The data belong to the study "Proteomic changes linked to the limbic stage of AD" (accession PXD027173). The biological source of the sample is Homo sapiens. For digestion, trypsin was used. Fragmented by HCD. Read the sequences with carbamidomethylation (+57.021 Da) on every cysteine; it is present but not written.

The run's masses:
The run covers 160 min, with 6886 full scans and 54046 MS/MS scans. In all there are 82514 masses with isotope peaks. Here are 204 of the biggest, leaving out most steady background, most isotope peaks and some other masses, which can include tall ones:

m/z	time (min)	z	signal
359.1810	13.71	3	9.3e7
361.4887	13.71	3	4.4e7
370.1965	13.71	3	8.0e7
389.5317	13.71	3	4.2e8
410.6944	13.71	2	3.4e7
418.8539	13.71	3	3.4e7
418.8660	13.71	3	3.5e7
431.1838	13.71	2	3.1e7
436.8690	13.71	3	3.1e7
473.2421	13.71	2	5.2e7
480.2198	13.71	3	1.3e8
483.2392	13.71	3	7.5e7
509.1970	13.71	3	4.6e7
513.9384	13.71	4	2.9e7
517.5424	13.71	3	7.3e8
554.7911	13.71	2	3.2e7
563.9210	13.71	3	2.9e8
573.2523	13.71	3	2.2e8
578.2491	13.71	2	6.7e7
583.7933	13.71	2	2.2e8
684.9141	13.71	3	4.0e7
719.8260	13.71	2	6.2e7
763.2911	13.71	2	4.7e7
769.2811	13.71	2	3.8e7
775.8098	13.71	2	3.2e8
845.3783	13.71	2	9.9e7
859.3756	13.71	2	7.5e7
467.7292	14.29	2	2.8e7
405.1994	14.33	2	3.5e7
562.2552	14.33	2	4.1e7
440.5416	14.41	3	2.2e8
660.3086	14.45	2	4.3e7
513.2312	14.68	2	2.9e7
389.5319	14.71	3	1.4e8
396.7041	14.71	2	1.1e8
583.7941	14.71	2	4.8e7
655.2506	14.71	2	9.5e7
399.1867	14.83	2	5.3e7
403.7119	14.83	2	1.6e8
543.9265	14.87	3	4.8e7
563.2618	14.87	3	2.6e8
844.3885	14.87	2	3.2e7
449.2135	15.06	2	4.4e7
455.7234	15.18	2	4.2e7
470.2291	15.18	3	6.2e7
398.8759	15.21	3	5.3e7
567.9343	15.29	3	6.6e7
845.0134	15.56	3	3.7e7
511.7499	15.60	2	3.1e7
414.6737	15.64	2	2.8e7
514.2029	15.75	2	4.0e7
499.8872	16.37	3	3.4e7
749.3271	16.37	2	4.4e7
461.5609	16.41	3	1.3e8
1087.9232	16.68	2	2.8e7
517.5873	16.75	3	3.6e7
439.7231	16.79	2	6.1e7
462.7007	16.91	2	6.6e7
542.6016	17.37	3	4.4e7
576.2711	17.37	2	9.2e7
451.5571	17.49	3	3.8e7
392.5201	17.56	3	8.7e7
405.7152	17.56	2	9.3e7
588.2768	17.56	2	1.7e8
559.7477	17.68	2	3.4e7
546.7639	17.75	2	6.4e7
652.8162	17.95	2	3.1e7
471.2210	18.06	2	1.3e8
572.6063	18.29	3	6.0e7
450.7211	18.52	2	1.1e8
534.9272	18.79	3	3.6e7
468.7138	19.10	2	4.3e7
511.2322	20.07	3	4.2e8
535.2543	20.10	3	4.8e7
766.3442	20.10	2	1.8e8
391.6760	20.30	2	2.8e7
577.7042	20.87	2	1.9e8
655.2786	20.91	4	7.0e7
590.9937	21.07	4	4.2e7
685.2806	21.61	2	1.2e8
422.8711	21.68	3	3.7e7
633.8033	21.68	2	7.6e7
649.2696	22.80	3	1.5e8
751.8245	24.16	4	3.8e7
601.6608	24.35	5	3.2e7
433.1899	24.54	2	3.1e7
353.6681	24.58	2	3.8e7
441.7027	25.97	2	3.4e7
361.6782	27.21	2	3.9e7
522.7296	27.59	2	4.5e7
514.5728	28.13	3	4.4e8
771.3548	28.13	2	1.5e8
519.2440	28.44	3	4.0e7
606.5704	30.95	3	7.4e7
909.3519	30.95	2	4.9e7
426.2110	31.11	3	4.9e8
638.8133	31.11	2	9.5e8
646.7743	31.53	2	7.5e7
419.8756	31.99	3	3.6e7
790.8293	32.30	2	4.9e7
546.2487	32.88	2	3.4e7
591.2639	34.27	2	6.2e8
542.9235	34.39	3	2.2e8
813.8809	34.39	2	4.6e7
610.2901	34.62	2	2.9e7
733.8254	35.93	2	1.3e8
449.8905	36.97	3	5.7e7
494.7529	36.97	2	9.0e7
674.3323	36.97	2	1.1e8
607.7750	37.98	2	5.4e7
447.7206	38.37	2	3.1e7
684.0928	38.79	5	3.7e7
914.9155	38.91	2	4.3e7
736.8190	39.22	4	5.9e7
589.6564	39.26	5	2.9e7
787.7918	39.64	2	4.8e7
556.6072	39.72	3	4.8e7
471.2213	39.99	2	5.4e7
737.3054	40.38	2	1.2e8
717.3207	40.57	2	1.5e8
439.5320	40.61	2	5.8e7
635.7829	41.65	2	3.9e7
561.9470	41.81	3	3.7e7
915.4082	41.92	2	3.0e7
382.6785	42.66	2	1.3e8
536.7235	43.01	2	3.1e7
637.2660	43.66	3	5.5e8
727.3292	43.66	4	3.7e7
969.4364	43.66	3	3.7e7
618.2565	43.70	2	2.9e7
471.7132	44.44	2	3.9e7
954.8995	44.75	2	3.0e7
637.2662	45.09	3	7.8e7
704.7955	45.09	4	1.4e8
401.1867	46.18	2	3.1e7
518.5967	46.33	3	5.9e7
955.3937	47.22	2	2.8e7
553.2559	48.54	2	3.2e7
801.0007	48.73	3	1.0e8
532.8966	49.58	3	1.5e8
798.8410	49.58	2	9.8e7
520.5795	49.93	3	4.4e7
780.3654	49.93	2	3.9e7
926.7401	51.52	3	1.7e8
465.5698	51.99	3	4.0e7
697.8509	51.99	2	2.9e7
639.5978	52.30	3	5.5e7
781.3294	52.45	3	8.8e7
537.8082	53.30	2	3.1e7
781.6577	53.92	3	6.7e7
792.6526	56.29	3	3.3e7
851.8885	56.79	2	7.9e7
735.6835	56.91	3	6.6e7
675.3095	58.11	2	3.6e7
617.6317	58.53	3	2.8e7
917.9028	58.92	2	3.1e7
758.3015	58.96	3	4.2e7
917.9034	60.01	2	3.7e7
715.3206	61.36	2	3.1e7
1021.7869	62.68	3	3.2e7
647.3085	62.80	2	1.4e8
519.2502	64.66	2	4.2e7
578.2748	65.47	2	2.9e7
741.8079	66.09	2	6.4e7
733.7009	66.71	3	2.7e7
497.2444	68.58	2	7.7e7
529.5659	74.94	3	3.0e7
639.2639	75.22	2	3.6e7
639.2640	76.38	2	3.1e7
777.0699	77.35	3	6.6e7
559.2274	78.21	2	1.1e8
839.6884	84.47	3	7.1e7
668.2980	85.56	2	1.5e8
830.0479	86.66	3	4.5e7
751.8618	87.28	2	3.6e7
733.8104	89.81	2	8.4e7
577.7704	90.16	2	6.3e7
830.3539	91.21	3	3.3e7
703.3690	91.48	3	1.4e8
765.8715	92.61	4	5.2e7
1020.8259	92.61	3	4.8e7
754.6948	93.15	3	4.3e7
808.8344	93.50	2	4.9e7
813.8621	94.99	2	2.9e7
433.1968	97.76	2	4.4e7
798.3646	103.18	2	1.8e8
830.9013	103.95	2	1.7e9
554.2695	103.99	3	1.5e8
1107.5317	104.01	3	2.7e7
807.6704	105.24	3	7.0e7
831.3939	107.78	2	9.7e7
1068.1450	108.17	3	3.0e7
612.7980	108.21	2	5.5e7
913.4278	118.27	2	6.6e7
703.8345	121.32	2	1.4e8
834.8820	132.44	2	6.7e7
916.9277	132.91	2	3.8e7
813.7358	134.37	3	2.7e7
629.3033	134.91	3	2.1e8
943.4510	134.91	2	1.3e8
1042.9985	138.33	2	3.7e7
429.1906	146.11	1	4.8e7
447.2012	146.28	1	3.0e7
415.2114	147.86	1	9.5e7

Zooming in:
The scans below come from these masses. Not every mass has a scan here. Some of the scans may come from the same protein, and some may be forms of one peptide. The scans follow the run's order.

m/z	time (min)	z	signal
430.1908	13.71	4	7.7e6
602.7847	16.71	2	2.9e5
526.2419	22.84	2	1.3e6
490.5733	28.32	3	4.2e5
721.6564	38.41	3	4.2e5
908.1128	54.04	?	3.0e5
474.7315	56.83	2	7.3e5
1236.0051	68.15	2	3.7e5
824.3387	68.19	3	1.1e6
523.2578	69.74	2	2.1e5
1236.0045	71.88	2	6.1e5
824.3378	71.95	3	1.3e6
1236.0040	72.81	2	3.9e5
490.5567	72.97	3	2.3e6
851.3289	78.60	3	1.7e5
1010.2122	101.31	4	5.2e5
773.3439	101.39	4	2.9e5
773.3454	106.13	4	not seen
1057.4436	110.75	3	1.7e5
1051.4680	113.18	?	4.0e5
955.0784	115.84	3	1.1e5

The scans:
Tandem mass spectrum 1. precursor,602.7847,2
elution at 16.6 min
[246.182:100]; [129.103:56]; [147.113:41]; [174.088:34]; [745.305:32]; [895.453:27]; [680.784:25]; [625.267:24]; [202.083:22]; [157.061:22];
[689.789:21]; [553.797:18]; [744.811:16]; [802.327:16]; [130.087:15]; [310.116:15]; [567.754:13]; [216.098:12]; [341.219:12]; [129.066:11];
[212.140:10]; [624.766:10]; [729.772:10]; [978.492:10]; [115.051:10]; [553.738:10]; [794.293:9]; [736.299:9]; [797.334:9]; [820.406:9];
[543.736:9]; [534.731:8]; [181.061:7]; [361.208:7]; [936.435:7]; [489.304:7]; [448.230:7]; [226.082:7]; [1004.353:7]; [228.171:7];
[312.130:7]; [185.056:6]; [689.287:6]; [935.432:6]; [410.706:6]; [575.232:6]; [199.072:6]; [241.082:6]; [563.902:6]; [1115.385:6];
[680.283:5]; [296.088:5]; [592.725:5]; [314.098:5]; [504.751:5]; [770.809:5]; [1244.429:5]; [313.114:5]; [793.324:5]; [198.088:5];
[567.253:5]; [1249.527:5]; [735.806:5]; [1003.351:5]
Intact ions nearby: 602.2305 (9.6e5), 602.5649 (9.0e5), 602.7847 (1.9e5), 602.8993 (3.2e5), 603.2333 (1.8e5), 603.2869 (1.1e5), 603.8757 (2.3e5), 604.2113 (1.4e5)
Suggested sequence: KT(ph)PPSSGEPPK
Estimated confidence: 0.60
Could also be: none close
Protein: Microtubule-associated protein tau (MAPT, P10636), if the peptide is right
Fragment annotation: 129.103: y1-18; 130.087: y1-17; 147.113: y1; 212.140: b2-98; 310.116: b2; 341.219: y3; 448.230: y9^2; 553.797: precursor-98^2; 895.453: y9; 978.492: y10-98

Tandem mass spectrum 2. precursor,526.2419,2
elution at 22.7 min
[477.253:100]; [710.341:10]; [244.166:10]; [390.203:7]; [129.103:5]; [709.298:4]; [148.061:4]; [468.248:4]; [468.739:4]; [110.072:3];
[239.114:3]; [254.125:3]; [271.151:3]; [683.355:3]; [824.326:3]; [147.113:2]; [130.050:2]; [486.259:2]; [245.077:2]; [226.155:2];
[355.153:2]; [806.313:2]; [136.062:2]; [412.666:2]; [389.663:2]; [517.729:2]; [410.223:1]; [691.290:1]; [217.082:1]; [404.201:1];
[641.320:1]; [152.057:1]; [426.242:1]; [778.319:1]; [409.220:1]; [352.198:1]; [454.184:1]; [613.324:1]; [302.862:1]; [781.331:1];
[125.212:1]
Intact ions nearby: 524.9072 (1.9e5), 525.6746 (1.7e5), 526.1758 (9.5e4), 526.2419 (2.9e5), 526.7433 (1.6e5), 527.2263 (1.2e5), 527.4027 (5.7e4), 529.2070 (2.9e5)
Suggested sequence: NRPCLS(ph)PK
Estimated confidence: 0.99
Could also be: none close
Protein: Microtubule-associated protein tau (MAPT, P10636)
Fragment annotation: 129.103: y1-18; 147.113: y1; 226.155: y2-18; 244.166: y2; 254.125: b2-17; 271.151: b2; 404.201: b7-98^2; 477.253: precursor-98^2; 517.729: precursor-17^2; 613.324: a5; 641.320: b5; 683.355: y6-98; 710.341: b6-98; 781.331: y6

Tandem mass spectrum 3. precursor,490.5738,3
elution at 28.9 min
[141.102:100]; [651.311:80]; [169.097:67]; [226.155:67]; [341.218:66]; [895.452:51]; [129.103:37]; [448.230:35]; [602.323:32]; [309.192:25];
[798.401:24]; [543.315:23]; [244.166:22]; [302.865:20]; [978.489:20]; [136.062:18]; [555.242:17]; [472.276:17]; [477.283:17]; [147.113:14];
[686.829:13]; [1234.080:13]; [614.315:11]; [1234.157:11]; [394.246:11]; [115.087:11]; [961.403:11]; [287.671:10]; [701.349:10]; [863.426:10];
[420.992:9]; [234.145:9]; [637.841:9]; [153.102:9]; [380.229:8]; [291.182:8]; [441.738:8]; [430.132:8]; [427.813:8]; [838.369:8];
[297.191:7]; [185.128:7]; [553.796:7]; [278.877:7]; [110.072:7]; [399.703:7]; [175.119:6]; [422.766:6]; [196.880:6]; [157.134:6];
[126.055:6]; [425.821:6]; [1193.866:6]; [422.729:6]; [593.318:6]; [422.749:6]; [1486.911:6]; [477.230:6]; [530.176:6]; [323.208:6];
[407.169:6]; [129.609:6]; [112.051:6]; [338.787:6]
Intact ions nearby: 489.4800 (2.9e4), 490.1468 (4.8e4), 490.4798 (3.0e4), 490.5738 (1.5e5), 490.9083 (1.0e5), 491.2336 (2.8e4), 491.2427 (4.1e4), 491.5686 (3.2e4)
Suggested sequence: PAPKT(ph)PPSSGEPPK
Estimated confidence: 0.99
Could also be: none close
Protein: Microtubule-associated protein tau (MAPT, P10636)
Fragment annotation: 129.103: y1-18; 141.102: a2; 147.113: y1; 169.097: b2; 226.155: y2-18; 244.166: y2; 287.671: b6-98^2; 297.191: int(APK); 323.208: y3-18; 341.218: y3; 394.246: b4; 399.703: y8^2; 407.169: int(PKT(ph)); 448.230: y9^2; 477.283: b5-98; 553.796: y11-98^2; 555.242: int(PPSSGE); 602.323: y12-98^2; 614.315: y6; 637.841: y13-98^2; 651.311: y12^2; 686.829: y13^2; 701.349: y7; 798.401: y8; 895.452: y9; 978.489: y10-98

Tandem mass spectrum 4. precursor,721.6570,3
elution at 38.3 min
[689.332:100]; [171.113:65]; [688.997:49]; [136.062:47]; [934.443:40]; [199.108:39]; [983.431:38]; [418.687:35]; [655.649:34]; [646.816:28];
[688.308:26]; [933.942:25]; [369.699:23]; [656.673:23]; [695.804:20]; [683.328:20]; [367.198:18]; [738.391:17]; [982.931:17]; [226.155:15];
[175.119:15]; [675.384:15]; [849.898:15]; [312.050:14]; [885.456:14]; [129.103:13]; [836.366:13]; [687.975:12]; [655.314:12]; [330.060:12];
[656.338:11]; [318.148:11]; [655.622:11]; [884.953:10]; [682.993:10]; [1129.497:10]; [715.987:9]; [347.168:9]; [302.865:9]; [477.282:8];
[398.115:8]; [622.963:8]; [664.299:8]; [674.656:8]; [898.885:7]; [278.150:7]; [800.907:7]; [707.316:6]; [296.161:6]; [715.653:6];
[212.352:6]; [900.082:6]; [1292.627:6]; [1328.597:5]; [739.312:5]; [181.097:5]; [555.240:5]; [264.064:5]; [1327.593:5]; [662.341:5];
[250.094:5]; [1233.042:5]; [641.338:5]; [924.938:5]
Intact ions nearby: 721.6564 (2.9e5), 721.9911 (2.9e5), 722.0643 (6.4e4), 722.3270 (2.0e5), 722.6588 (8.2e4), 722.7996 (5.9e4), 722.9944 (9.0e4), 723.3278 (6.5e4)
Suggested sequence: TPPAPKT(ph)PPSSGEPPKS(ph)GDR
Estimated confidence: 0.90
Could also be: none close
Protein: Microtubule-associated protein tau (MAPT, P10636)
Fragment annotation: 171.113: a2; 175.119: y1; 181.097: b2-18; 199.108: b2; 226.155: int(PK); 278.150: b3-18; 296.161: b3; 347.168: y3; 367.198: b4; 369.699: y7-98^2; 418.687: y7^2; 555.240: y10^2; 641.338: y6-98; 646.816: y13-98^2; 655.622: y18^3; 664.299: b13^2; 675.384: b7-98; 687.975: y19^3; 688.308: int(PKT(ph)PPS); 688.997: precursor-98^3; 689.332: precursor-98^3+i; 695.804: y13^2; 715.653: precursor-18^3; 715.987: precursor-17^3; 738.391: y7-98; 739.312: y6; 836.366: y7; 849.898: y16-98^2; 898.885: y16^2; 933.942: y18-98^2; 934.443: y18-98^2+i; 982.931: y18^2; 983.431: y18^2+i; 1292.627: y13-98; 1327.593: b13; 1328.597: b13+i

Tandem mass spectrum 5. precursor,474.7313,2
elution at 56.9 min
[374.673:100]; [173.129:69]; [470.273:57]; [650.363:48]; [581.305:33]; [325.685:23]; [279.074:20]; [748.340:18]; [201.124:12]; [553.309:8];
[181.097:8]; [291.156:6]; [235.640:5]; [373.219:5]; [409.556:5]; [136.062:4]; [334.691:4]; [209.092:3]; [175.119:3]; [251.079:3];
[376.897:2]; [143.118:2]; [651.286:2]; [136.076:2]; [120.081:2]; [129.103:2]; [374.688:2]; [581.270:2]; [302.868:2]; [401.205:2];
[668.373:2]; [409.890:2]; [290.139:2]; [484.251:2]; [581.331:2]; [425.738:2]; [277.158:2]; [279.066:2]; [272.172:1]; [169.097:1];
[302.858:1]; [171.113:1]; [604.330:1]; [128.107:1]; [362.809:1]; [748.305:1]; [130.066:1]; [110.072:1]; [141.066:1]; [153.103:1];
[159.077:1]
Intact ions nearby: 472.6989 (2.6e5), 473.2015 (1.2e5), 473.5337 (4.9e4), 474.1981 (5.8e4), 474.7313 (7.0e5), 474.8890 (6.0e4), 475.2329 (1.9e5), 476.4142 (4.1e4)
Suggested sequence: SLPT(ph)PPTR
Estimated confidence: 0.99
Could also be: none close
Protein: Microtubule-associated protein tau (MAPT, P10636)
Fragment annotation: 173.129: a2; 175.119: y1; 201.124: b2; 235.640: y4^2; 251.079: int(PT(ph)-28); 277.158: y5-98^2; 279.074: int(PT(ph)); 325.685: y6-98^2; 373.219: y3; 374.673: y6^2; 425.738: precursor-98^2; 470.273: y4; 553.309: y5-98; 650.363: y6-98; 651.286: y5; 748.340: y6

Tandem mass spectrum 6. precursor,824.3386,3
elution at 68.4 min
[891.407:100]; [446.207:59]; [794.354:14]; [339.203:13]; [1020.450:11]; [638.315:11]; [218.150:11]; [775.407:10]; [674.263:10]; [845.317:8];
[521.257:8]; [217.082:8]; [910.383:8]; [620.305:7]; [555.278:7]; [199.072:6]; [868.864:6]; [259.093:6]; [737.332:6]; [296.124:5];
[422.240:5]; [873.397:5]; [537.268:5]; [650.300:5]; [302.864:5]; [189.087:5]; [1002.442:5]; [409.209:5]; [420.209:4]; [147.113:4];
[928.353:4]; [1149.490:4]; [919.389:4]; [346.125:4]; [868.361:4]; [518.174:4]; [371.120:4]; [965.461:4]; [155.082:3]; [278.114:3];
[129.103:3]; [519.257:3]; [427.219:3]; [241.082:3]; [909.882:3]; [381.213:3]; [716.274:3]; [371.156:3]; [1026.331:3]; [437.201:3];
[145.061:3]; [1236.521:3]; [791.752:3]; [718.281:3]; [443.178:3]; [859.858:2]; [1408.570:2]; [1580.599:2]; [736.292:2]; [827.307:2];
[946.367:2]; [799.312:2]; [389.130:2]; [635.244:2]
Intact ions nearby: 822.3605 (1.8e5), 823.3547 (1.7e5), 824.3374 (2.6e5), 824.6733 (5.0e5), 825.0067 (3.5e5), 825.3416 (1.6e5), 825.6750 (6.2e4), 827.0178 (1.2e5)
Suggested sequence: ESPLQT(ph)PTEDGSEEPGSETSDAK
Estimated confidence: 0.99
Could also be: none close
Protein: Microtubule-associated protein tau (MAPT, P10636)
Fragment annotation: 129.103: y1-18; 145.061: int(GS); 147.113: y1; 155.082: int(PG); 189.087: a2; 199.072: b2-18; 217.082: b2; 218.150: y2; 241.082: int(EE-18); 259.093: int(EE); 296.124: b3-18; 339.203: int(PLQ); 346.125: int(TED); 371.156: int(EPGS); 389.130: int(EDGS); 409.209: b4-18; 420.209: y4; 427.219: b4; 437.201: y9-18^2; 443.178: int(PTED); 446.207: y9^2; 521.257: y5; 537.268: b5-18; 555.278: b5; 638.315: b6-98; 650.300: y6; 718.281: b6-18; 736.292: b6; 737.332: y7; 794.354: y8; 868.361: y17^2; 868.864: y17^2+i; 873.397: y9-18; 891.407: y9; 909.882: y18-98^2; 965.461: b9-98; 1002.442: y10-18; 1020.450: y10; 1149.490: y11; 1236.521: y12; 1408.570: y14; 1580.599: b14

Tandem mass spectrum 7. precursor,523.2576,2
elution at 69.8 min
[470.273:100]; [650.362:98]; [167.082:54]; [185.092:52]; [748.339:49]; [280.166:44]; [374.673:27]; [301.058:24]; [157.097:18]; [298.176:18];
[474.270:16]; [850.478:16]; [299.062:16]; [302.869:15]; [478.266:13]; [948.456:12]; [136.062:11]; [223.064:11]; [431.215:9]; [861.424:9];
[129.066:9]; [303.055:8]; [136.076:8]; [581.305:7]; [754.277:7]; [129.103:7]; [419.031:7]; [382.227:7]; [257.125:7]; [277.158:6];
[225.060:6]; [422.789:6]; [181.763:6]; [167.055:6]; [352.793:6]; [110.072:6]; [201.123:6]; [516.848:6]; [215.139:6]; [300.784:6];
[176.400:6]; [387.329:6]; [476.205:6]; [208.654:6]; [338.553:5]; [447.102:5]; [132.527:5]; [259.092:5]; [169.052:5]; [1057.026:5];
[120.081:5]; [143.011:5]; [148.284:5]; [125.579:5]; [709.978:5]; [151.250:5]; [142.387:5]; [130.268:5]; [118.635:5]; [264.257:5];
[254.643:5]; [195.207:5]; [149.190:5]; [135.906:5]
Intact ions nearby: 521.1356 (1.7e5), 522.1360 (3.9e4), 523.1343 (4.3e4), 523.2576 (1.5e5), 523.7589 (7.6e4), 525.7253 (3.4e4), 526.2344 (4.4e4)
Against scan 5, this peptide measures about 97.05 Da heavier. Recurring here: that scan's y4, y6 and y6^2. Moved by the same mass: that scan's b2 to 298.176 (b3 here).
Suggested sequence: PSLPT(ph)PPTR
Estimated confidence: 0.99
Could also be: none close
Protein: Microtubule-associated protein tau (MAPT, P10636)
Fragment annotation: 157.097: a2; 167.082: b2-18; 185.092: b2; 201.123: int(SL); 277.158: y5-98^2; 280.166: b3-18; 298.176: b3; 374.673: y6^2; 382.227: y7-98^2; 431.215: y7^2; 470.273: y4; 474.270: precursor-98^2; 478.266: b5-98; 650.362: y6-98; 748.339: y6; 850.478: y8-98; 861.424: y7; 948.456: y8

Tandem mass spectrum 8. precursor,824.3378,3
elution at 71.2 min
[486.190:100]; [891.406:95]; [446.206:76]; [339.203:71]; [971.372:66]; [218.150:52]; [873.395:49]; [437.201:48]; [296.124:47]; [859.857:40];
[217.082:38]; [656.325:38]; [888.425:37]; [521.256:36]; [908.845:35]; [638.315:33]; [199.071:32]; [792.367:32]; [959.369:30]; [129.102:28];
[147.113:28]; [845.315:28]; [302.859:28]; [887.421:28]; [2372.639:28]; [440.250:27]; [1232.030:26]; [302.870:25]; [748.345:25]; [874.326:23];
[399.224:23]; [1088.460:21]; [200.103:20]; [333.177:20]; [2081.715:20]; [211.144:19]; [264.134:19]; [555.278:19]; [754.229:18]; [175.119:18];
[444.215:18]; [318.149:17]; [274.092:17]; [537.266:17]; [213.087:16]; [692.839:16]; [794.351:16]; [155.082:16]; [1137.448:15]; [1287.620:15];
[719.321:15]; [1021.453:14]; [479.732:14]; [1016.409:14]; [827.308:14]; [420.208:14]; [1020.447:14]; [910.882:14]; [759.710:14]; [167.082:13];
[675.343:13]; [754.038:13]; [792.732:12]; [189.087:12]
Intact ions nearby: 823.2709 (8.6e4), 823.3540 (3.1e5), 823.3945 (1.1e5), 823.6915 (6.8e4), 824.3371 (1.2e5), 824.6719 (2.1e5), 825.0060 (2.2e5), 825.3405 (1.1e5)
The same precursor as scan 6, but 3 min later. A modification may sit on another residue here, which would move the fragments between the two sites. Shared peaks include scan 6's b2, b5, y1, y2, y4 and y5.
Suggested sequence: ESPLQTPTEDGSEEPGS(ph)ETSDAK
Estimated confidence: 0.85
Could also be: ESPLQTPTEDGS(ph)EEPGSETSDAK [0.05]
Protein: Microtubule-associated protein tau (MAPT, P10636)
Fragment annotation under the best match: 129.102: y1-18; 147.113: y1; 189.087: a2; 199.071: b2-18; 217.082: b2; 218.150: y2; 296.124: b3-18; 333.177: y3; 339.203: int(PLQ); 420.208: y4; 437.201: y9-98^2; 440.250: int(PLQT); 486.190: y9^2; 521.256: y5; 537.266: b5-18; 555.278: b5; 638.315: b6-18; 656.325: b6; 719.321: y7-98; 873.395: y9-98; 874.326: y8; 971.372: y9

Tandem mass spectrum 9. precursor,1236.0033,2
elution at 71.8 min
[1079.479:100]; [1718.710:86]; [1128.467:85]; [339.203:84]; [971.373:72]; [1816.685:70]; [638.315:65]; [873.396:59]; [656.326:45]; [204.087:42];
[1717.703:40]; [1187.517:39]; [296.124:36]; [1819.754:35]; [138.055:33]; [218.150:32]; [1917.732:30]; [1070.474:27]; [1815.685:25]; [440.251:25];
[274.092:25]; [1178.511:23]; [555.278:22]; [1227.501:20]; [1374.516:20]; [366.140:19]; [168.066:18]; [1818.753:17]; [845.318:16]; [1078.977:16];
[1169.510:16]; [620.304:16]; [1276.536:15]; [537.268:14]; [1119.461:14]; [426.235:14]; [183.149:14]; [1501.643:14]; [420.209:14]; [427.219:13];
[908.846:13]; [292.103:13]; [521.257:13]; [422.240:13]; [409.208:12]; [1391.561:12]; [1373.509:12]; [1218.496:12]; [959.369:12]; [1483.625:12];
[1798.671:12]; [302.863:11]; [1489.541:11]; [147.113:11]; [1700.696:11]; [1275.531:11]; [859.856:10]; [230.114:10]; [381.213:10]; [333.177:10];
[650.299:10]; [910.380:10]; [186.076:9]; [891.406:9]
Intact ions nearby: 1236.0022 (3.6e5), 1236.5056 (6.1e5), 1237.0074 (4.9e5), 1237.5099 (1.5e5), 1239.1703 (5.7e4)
Same neutral mass as scan 8, in a different charge state. Shared peaks include scan 8's b5, b6, y1, y2, y3, y4, y5 and y9.
Suggested sequence: ESPLQTPTEDGSEEPGS(ph)ETSDAK
Estimated confidence: 0.99
Could also be: none close
Protein: Microtubule-associated protein tau (MAPT, P10636)
Fragment annotation: 147.113: y1; 218.150: y2; 296.124: b3-18; 333.177: y3; 339.203: int(PLQ); 409.208: b4-18; 420.209: y4; 426.235: int(SPLQ); 427.219: b4; 440.251: int(PLQT); 521.257: y5; 537.268: b5-18; 555.278: b5; 638.315: b6-18; 650.299: y6; 656.326: b6; 873.396: y9-98; 971.373: y9; 1078.977: y21-98^2; 1119.461: y21-17^2; 1227.501: precursor-17^2; 1275.531: y13-98; 1276.536: y13-98+i; 1373.509: y13; 1374.516: y13+i; 1717.703: y17-98; 1798.671: y17-17; 1815.685: y17; 1818.753: y18-98; 1819.754: y18-98+i

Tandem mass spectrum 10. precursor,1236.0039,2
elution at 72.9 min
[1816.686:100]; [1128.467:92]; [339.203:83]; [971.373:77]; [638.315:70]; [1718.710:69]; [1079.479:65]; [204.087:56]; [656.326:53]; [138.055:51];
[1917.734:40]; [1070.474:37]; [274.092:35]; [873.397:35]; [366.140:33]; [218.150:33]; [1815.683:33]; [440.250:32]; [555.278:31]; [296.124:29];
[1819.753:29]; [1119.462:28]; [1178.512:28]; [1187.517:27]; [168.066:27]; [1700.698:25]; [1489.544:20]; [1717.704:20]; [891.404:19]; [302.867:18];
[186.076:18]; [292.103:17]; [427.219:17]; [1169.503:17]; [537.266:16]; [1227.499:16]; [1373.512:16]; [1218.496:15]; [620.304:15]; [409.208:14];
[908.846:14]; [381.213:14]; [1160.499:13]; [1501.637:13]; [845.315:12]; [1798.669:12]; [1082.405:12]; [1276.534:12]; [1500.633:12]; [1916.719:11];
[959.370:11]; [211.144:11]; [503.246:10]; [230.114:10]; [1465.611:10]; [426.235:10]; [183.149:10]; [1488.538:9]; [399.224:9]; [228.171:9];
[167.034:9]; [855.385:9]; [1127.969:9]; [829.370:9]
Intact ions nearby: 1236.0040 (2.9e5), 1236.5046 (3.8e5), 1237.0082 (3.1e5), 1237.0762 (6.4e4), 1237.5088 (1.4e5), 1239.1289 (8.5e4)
Same neutral mass as scan 6, in a different charge state, but 5 min later. A modification may sit on another residue here, which would move the fragments between the two sites. Recurring here: that scan's b4, b5 and y2.
Suggested sequence: ESPLQTPTEDGSEEPGSETS(ph)DAK
Estimated confidence: 0.55
Could also be: ESPLQTPTEDGSEEPGSET(ph)SDAK [0.30]
Protein: Microtubule-associated protein tau (MAPT, P10636)
Fragment annotation under the best match: 218.150: y2; 296.124: b3-18; 339.203: int(PLQ); 399.224: a4; 409.208: b4-18; 426.235: int(SPLQ); 427.219: b4; 440.250: int(PLQT); 503.246: y5-98; 537.266: b5-18; 555.278: b5; 638.315: b6-18; 656.326: b6; 873.397: y9-98; 971.373: y9; 1082.405: y10-18; 1119.462: y21-17^2; 1127.969: y21^2; 1227.499: precursor-17^2; 1373.512: y13; 1488.538: y14; 1500.633: b14; 1501.637: b14+i; 1717.704: y17-98; 1798.669: y17-17; 1815.683: y17; 1916.719: y18

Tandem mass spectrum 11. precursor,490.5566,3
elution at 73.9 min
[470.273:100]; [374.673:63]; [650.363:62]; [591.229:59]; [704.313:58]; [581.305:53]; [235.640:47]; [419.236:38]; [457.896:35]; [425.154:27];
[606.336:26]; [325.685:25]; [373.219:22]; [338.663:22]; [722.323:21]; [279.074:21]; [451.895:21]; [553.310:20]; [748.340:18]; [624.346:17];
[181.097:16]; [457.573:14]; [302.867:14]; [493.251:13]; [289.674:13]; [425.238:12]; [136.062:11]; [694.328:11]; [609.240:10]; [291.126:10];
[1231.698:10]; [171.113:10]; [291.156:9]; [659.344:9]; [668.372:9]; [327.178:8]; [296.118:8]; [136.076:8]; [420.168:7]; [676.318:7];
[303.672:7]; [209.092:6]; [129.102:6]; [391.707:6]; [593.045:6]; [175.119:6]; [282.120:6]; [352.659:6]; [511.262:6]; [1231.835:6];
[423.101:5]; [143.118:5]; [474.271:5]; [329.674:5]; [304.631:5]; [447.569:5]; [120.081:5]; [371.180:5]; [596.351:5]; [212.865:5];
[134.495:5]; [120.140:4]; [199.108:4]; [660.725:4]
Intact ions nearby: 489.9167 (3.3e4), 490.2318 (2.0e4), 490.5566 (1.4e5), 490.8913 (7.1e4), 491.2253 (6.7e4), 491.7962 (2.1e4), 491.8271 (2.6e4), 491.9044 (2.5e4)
Relative to scan 7, this peptide measures about 424.15 Da heavier. Recurring here: scan 7's y4, y6 and y6^2. Moved by the same mass: that scan's b2 to 609.240 (b5 here), b3 to 722.323 (b6 here).
Suggested sequence: S(ph)RTPSLPT(ph)PPTR
Estimated confidence: 0.50
Could also be: SRT(ph)PSLPT(ph)PPTR [0.50]
Protein: Microtubule-associated protein tau (MAPT, P10636)
Fragment annotation under the best match: 171.113: int(TP-28); 175.119: y1; 181.097: int(TP-18); 199.108: int(TP); 235.640: y4^2; 279.074: int(PT(ph)); 325.685: y6-98^2; 327.178: b3-98; 352.659: b6-18^2; 373.219: y3; 374.673: y6^2; 425.154: b3; 457.896: precursor-98^3; 470.273: y4; 474.271: y9-98^2; 511.262: b5-98; 553.310: y5-98; 591.229: b5-18; 609.240: b5; 624.346: b6-98; 650.363: y6-98; 694.328: a6; 704.313: b6-18; 722.323: b6; 748.340: y6

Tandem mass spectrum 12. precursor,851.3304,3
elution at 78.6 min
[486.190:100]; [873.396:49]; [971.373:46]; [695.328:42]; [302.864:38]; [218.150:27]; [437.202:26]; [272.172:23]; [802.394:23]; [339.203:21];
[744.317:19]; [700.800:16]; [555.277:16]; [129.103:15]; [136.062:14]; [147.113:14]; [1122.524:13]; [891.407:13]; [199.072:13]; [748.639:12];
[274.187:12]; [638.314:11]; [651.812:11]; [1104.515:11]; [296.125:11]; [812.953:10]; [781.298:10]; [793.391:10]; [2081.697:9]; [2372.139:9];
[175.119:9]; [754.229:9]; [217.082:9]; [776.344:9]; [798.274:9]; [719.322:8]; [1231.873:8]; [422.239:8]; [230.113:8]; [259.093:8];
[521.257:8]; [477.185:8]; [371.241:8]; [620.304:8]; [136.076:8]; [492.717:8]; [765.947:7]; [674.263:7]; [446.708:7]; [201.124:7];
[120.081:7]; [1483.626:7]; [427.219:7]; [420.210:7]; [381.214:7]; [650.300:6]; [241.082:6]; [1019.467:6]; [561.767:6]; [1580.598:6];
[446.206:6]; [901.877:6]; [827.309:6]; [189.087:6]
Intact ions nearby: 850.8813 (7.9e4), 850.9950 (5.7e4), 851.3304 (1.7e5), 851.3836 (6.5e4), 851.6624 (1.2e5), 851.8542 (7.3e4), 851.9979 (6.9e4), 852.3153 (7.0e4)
Suggested sequence: ESPLQT(ph)PTEDGSEEPGS(ph)ETSDAK isolated at M+1
Estimated confidence: 0.50
Could also be: ESPLQTPTEDGS(ph)EEPGS(ph)ETSDAK isolated at M+1 [0.35]; ESPLQTPT(ph)EDGSEEPGS(ph)ETSDAK isolated at M+1 [0.10]
Protein: Microtubule-associated protein tau (MAPT, P10636)
Fragment annotation under the best match: 129.103: y1-18; 147.113: y1; 189.087: a2; 199.072: b2-18; 201.124: y2-17; 217.082: b2; 218.150: y2; 241.082: int(EE-18); 259.093: int(EE); 296.125: b3-18; 339.203: int(PLQ); 420.210: y4; 427.219: b4; 437.202: y9-98^2; 477.185: y9-18^2; 486.190: y9^2; 521.257: y5; 555.277: b5; 638.314: b6-98; 650.300: y6; 719.322: y7-98; 776.344: y8-98; 873.396: y9-98; 971.373: y9; 1580.598: b14

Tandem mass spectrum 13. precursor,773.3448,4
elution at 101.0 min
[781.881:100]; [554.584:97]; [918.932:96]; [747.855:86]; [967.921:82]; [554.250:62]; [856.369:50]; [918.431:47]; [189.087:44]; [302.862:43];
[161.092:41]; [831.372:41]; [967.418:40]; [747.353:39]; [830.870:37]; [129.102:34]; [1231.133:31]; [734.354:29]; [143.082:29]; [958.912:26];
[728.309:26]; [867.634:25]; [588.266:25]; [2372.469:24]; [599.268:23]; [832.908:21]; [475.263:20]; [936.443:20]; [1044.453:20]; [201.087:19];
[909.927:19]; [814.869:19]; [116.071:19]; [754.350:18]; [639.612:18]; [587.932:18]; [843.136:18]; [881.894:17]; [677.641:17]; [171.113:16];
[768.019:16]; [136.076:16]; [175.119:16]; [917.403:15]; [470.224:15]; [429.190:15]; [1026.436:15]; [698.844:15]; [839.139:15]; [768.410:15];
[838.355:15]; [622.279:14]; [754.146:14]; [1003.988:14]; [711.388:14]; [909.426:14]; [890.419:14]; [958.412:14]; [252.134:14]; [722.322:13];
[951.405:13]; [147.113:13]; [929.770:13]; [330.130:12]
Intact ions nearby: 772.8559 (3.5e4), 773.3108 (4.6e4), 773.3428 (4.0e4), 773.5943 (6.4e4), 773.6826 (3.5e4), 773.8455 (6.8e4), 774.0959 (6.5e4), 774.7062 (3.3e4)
Suggested sequence: STPTAEAEEAGIGDTPS(ph)LEDEAAGHVTQAR
Estimated confidence: 0.90
Could also be: none close
Protein: a variant or close relative of Microtubule-associated protein tau (MAPT, P10636)
Fragment annotation: 161.092: a2; 175.119: y1; 189.087: b2; 330.130: int(EAE); 470.224: int(PTAEA); 475.263: y4; 554.250: y15^3; 554.584: y15^3+i; 587.932: y16^3; 588.266: y16^3+i; 599.268: int(PTAEAE); 698.844: y13^2; 711.388: y6; 768.410: y7; 781.881: y15-98^2; 830.870: y15^2; 831.372: y15^2+i; 918.431: y18-98^2; 918.932: y18-98^2+i; 958.412: y18-18^2; 958.912: y18-17^2; 967.418: y18^2; 967.921: y18^2+i; 1026.436: b11-18; 1044.453: b11

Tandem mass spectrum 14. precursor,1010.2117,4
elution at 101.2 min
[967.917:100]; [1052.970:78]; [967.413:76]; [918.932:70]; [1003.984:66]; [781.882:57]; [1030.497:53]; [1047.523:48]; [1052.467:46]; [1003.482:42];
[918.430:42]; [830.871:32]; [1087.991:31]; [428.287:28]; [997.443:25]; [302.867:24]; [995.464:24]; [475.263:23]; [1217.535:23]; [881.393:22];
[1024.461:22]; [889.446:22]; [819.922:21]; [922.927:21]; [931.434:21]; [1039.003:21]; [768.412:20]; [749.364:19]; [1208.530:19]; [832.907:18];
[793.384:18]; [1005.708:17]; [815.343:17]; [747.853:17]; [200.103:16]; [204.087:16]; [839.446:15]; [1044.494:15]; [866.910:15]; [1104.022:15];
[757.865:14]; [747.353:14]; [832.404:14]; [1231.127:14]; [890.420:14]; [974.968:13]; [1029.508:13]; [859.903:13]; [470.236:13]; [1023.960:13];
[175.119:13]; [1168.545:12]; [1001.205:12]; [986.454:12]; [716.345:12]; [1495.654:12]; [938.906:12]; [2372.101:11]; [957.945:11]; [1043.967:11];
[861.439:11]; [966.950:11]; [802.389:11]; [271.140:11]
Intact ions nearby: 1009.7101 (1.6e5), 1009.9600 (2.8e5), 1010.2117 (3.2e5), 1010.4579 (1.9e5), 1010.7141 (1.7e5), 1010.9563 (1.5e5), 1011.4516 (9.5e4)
Suggested sequence: QAAAQPHTEIPEGTTAEEAGIGDTPS(ph)LEDEAAGHVTQAR isolated at M+2
Estimated confidence: 0.90
Could also be: none close
Protein: a variant or close relative of Microtubule-associated protein tau (MAPT, P10636)
Fragment annotation: 175.119: y1; 200.103: b2; 271.140: b3; 470.236: b5; 475.263: y4; 716.345: b14^2; 757.865: b15-18^2; 768.412: y7; 781.882: y15-98^2; 793.384: b16-18^2; 802.389: b16^2; 830.871: y15^2; 832.404: y16-98^2; 832.907: y16-98^2+i; 839.446: y8; 866.910: b17^2; 881.393: y16^2; 918.430: y18-98^2; 918.932: y18-98^2+i; 922.927: b18-17^2; 931.434: b18^2; 938.906: y17^2; 957.945: b19-18^2; 966.950: b19^2; 967.413: y18^2; 967.917: y18^2+i; 974.968: y19-98^2; 986.454: b20-18^2; 995.464: b20^2; 1003.482: y20-98^2; 1003.984: y20-98^2+i; 1023.960: y19^2; 1024.461: y19^2+i; 1029.508: b10-18; 1030.497: b10-17; 1039.003: y21-98^2; 1043.967: y20-17^2; 1047.523: b10; 1052.467: y20^2; 1052.970: y20^2+i; 1087.991: y21^2; 1208.530: y23-17^2

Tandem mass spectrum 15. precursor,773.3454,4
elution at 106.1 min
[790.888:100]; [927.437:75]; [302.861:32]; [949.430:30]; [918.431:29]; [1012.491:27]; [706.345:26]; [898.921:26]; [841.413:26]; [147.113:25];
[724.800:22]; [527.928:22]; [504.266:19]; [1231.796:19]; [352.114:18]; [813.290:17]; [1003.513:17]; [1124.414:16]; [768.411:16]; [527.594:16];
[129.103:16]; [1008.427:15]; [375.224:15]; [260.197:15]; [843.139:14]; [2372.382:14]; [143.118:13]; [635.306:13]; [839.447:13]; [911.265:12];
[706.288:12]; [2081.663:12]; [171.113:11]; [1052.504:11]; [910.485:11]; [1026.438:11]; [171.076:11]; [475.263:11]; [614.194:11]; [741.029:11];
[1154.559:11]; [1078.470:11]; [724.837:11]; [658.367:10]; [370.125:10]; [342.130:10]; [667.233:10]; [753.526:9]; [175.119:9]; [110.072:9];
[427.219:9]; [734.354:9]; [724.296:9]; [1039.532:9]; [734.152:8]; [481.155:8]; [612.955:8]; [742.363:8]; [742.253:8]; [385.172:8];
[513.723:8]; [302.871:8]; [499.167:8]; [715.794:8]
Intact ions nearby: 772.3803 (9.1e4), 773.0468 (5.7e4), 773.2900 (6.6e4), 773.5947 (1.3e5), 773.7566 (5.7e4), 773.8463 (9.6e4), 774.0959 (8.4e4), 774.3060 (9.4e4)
The same precursor as scan 13, but 5 min later. A modification may sit on another residue here, which would move the fragments between the two sites. The peaks in common include that scan's y1, y4 and y7.
Suggested sequence: ST(ph)PTAEAEEAGIGDTPSLEDEAAGHVTQAR
Estimated confidence: 0.60
Could also be: S(ph)TPTAEAEEAGIGDTPSLEDEAAGHVTQAR [0.30]; STPT(ph)AEAEEAGIGDTPSLEDEAAGHVTQAR [0.10]
Protein: a variant or close relative of Microtubule-associated protein tau (MAPT, P10636)
Fragment annotation under the best match: 110.072: immonium H; 143.118: int(GI-28); 171.076: b2-98; 171.113: int(GI); 175.119: y1; 427.219: int(PSLE); 475.263: y4; 527.594: y15^3; 527.928: y15^3+i; 667.233: b6; 742.363: y14^2; 768.411: y7; 790.888: y15^2; 839.447: y8; 841.413: y16^2; 898.921: y17^2; 910.485: y9; 918.431: y18-18^2; 927.437: y18^2; 1012.491: y20^2; 1026.438: b11-98; 1039.532: y10; 1124.414: b11; 1154.559: y11

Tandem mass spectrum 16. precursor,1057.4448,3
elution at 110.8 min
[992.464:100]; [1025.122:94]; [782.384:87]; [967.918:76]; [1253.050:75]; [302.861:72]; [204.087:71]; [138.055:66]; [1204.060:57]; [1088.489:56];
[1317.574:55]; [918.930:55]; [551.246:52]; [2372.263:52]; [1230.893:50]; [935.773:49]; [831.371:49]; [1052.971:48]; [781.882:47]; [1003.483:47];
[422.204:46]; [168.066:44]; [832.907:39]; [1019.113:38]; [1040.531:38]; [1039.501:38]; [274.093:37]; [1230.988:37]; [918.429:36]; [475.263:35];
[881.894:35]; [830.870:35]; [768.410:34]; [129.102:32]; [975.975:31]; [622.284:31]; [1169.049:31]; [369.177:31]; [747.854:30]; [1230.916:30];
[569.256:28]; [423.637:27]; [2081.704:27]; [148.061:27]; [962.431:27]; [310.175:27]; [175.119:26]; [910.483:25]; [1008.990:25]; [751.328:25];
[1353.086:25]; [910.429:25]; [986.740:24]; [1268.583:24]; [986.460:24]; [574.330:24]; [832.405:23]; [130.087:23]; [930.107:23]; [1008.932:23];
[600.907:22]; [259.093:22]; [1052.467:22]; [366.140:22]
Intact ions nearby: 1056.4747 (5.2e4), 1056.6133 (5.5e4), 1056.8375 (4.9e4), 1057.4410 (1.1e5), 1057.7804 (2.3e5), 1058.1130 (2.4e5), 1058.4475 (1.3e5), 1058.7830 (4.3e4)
Suggested sequence: S(ph)TPTAEAEEAGIGDTPS(ph)LEDEAAGHVTQAR
Estimated confidence: 0.45
Could also be: ST(ph)PTAEAEEAGIGDTPS(ph)LEDEAAGHVTQAR [0.35]; STPT(ph)AEAEEAGIGDTPS(ph)LEDEAAGHVTQAR [0.10]
Protein: a variant or close relative of Microtubule-associated protein tau (MAPT, P10636)
Fragment annotation under the best match: 175.119: y1; 369.177: b4-98; 475.263: y4; 569.256: b6-98; 574.330: y5; 768.410: y7; 781.882: y15-98^2; 782.384: y15-98^2+i; 830.870: y15^2; 831.371: y15^2+i; 832.405: y16-98^2; 832.907: y16-98^2+i; 910.483: y9; 918.429: y18-98^2; 918.930: y18-98^2+i; 1003.483: y20-98^2; 1052.467: y20^2; 1052.971: y20^2+i

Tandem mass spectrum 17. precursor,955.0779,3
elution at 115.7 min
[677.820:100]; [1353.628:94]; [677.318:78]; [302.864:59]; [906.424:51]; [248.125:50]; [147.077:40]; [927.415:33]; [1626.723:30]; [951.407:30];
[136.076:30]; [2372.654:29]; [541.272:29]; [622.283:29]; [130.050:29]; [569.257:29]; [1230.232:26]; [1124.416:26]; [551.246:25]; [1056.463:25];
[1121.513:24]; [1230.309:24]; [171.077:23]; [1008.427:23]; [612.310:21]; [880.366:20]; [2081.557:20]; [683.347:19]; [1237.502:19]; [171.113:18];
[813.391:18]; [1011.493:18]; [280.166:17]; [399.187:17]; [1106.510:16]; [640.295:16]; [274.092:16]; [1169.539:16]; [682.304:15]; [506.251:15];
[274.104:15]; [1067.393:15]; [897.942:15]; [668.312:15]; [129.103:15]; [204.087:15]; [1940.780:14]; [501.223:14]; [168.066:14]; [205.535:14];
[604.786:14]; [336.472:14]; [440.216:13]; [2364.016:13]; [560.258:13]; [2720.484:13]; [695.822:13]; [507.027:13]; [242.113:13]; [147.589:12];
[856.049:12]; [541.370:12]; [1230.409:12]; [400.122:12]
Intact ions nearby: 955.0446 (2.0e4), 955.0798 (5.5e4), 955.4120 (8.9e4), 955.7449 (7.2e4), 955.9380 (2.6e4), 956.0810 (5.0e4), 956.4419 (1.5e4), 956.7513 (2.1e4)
Suggested sequence: ST(ph)PTAEAEEAGIGDTPSLEDEAAGHVTQ
Estimated confidence: 0.55
Could also be: S(ph)TPTAEAEEAGIGDTPSLEDEAAGHVTQ [0.40]; STPT(ph)AEAEEAGIGDTPSLEDEAAGHVTQ [0.05]
Protein: a variant or close relative of Microtubule-associated protein tau (MAPT, P10636)
Fragment annotation under the best match: 130.050: y1-17; 147.077: y1; 171.077: b2-98; 171.113: int(GI); 248.125: y2; 274.104: int(GDT); 399.187: int(PTAE); 440.216: b5-98; 541.272: y5; 569.257: b6-98; 612.310: y6; 640.295: b7-98; 668.312: y13-18^2; 677.318: y13^2; 677.820: y13^2+i; 683.347: y7; 927.415: y9; 1056.463: y10; 1067.393: b10; 1124.416: b11; 1169.539: y11; 1237.502: b12; 1353.628: y13; 1626.723: y16

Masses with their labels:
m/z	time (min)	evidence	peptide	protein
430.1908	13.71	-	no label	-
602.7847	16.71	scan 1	KT(ph)PPSSGEPPK (uncertain)	MAPT, if the peptide is right
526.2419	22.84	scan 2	NRPCLS(ph)PK	MAPT
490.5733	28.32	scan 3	PAPKT(ph)PPSSGEPPK	MAPT
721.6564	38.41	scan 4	TPPAPKT(ph)PPSSGEPPKS(ph)GDR	MAPT
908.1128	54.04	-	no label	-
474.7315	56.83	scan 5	SLPT(ph)PPTR	MAPT
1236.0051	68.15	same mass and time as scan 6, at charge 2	ESPLQT(ph)PTEDGSEEPGSETSDAK	MAPT
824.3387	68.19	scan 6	ESPLQT(ph)PTEDGSEEPGSETSDAK	MAPT
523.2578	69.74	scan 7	PSLPT(ph)PPTR	MAPT
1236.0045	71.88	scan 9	ESPLQTPTEDGSEEPGS(ph)ETSDAK	MAPT
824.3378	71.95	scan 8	ESPLQTPTEDGSEEPGS(ph)ETSDAK (site uncertain)	MAPT
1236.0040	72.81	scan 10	ESPLQTPTEDGSEEPGSETS(ph)DAK (site uncertain)	MAPT
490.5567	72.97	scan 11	S(ph)RTPSLPT(ph)PPTR (site uncertain)	MAPT
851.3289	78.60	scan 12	ESPLQT(ph)PTEDGSEEPGS(ph)ETSDAK isolated at M+1 (site uncertain)	MAPT
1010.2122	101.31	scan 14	QAAAQPHTEIPEGTTAEEAGIGDTPS(ph)LEDEAAGHVTQAR isolated at M+2	a variant or close relative of MAPT
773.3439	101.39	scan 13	STPTAEAEEAGIGDTPS(ph)LEDEAAGHVTQAR	a variant or close relative of MAPT
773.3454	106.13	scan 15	ST(ph)PTAEAEEAGIGDTPSLEDEAAGHVTQAR (site uncertain)	a variant or close relative of MAPT
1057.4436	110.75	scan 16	S(ph)TPTAEAEEAGIGDTPS(ph)LEDEAAGHVTQAR (site uncertain)	a variant or close relative of MAPT
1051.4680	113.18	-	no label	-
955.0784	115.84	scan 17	ST(ph)PTAEAEEAGIGDTPSLEDEAAGHVTQ (site uncertain)	a variant or close relative of MAPT

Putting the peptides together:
- Scans 2, 3, 4, 5, 6, 7, 8, 9, 10, 11, 12, 13, 14, 15, 16 and 17: 10 peptides of Microtubule-associated protein tau (MAPT, P10636) or of its close relatives. Scan 1 may belong here too.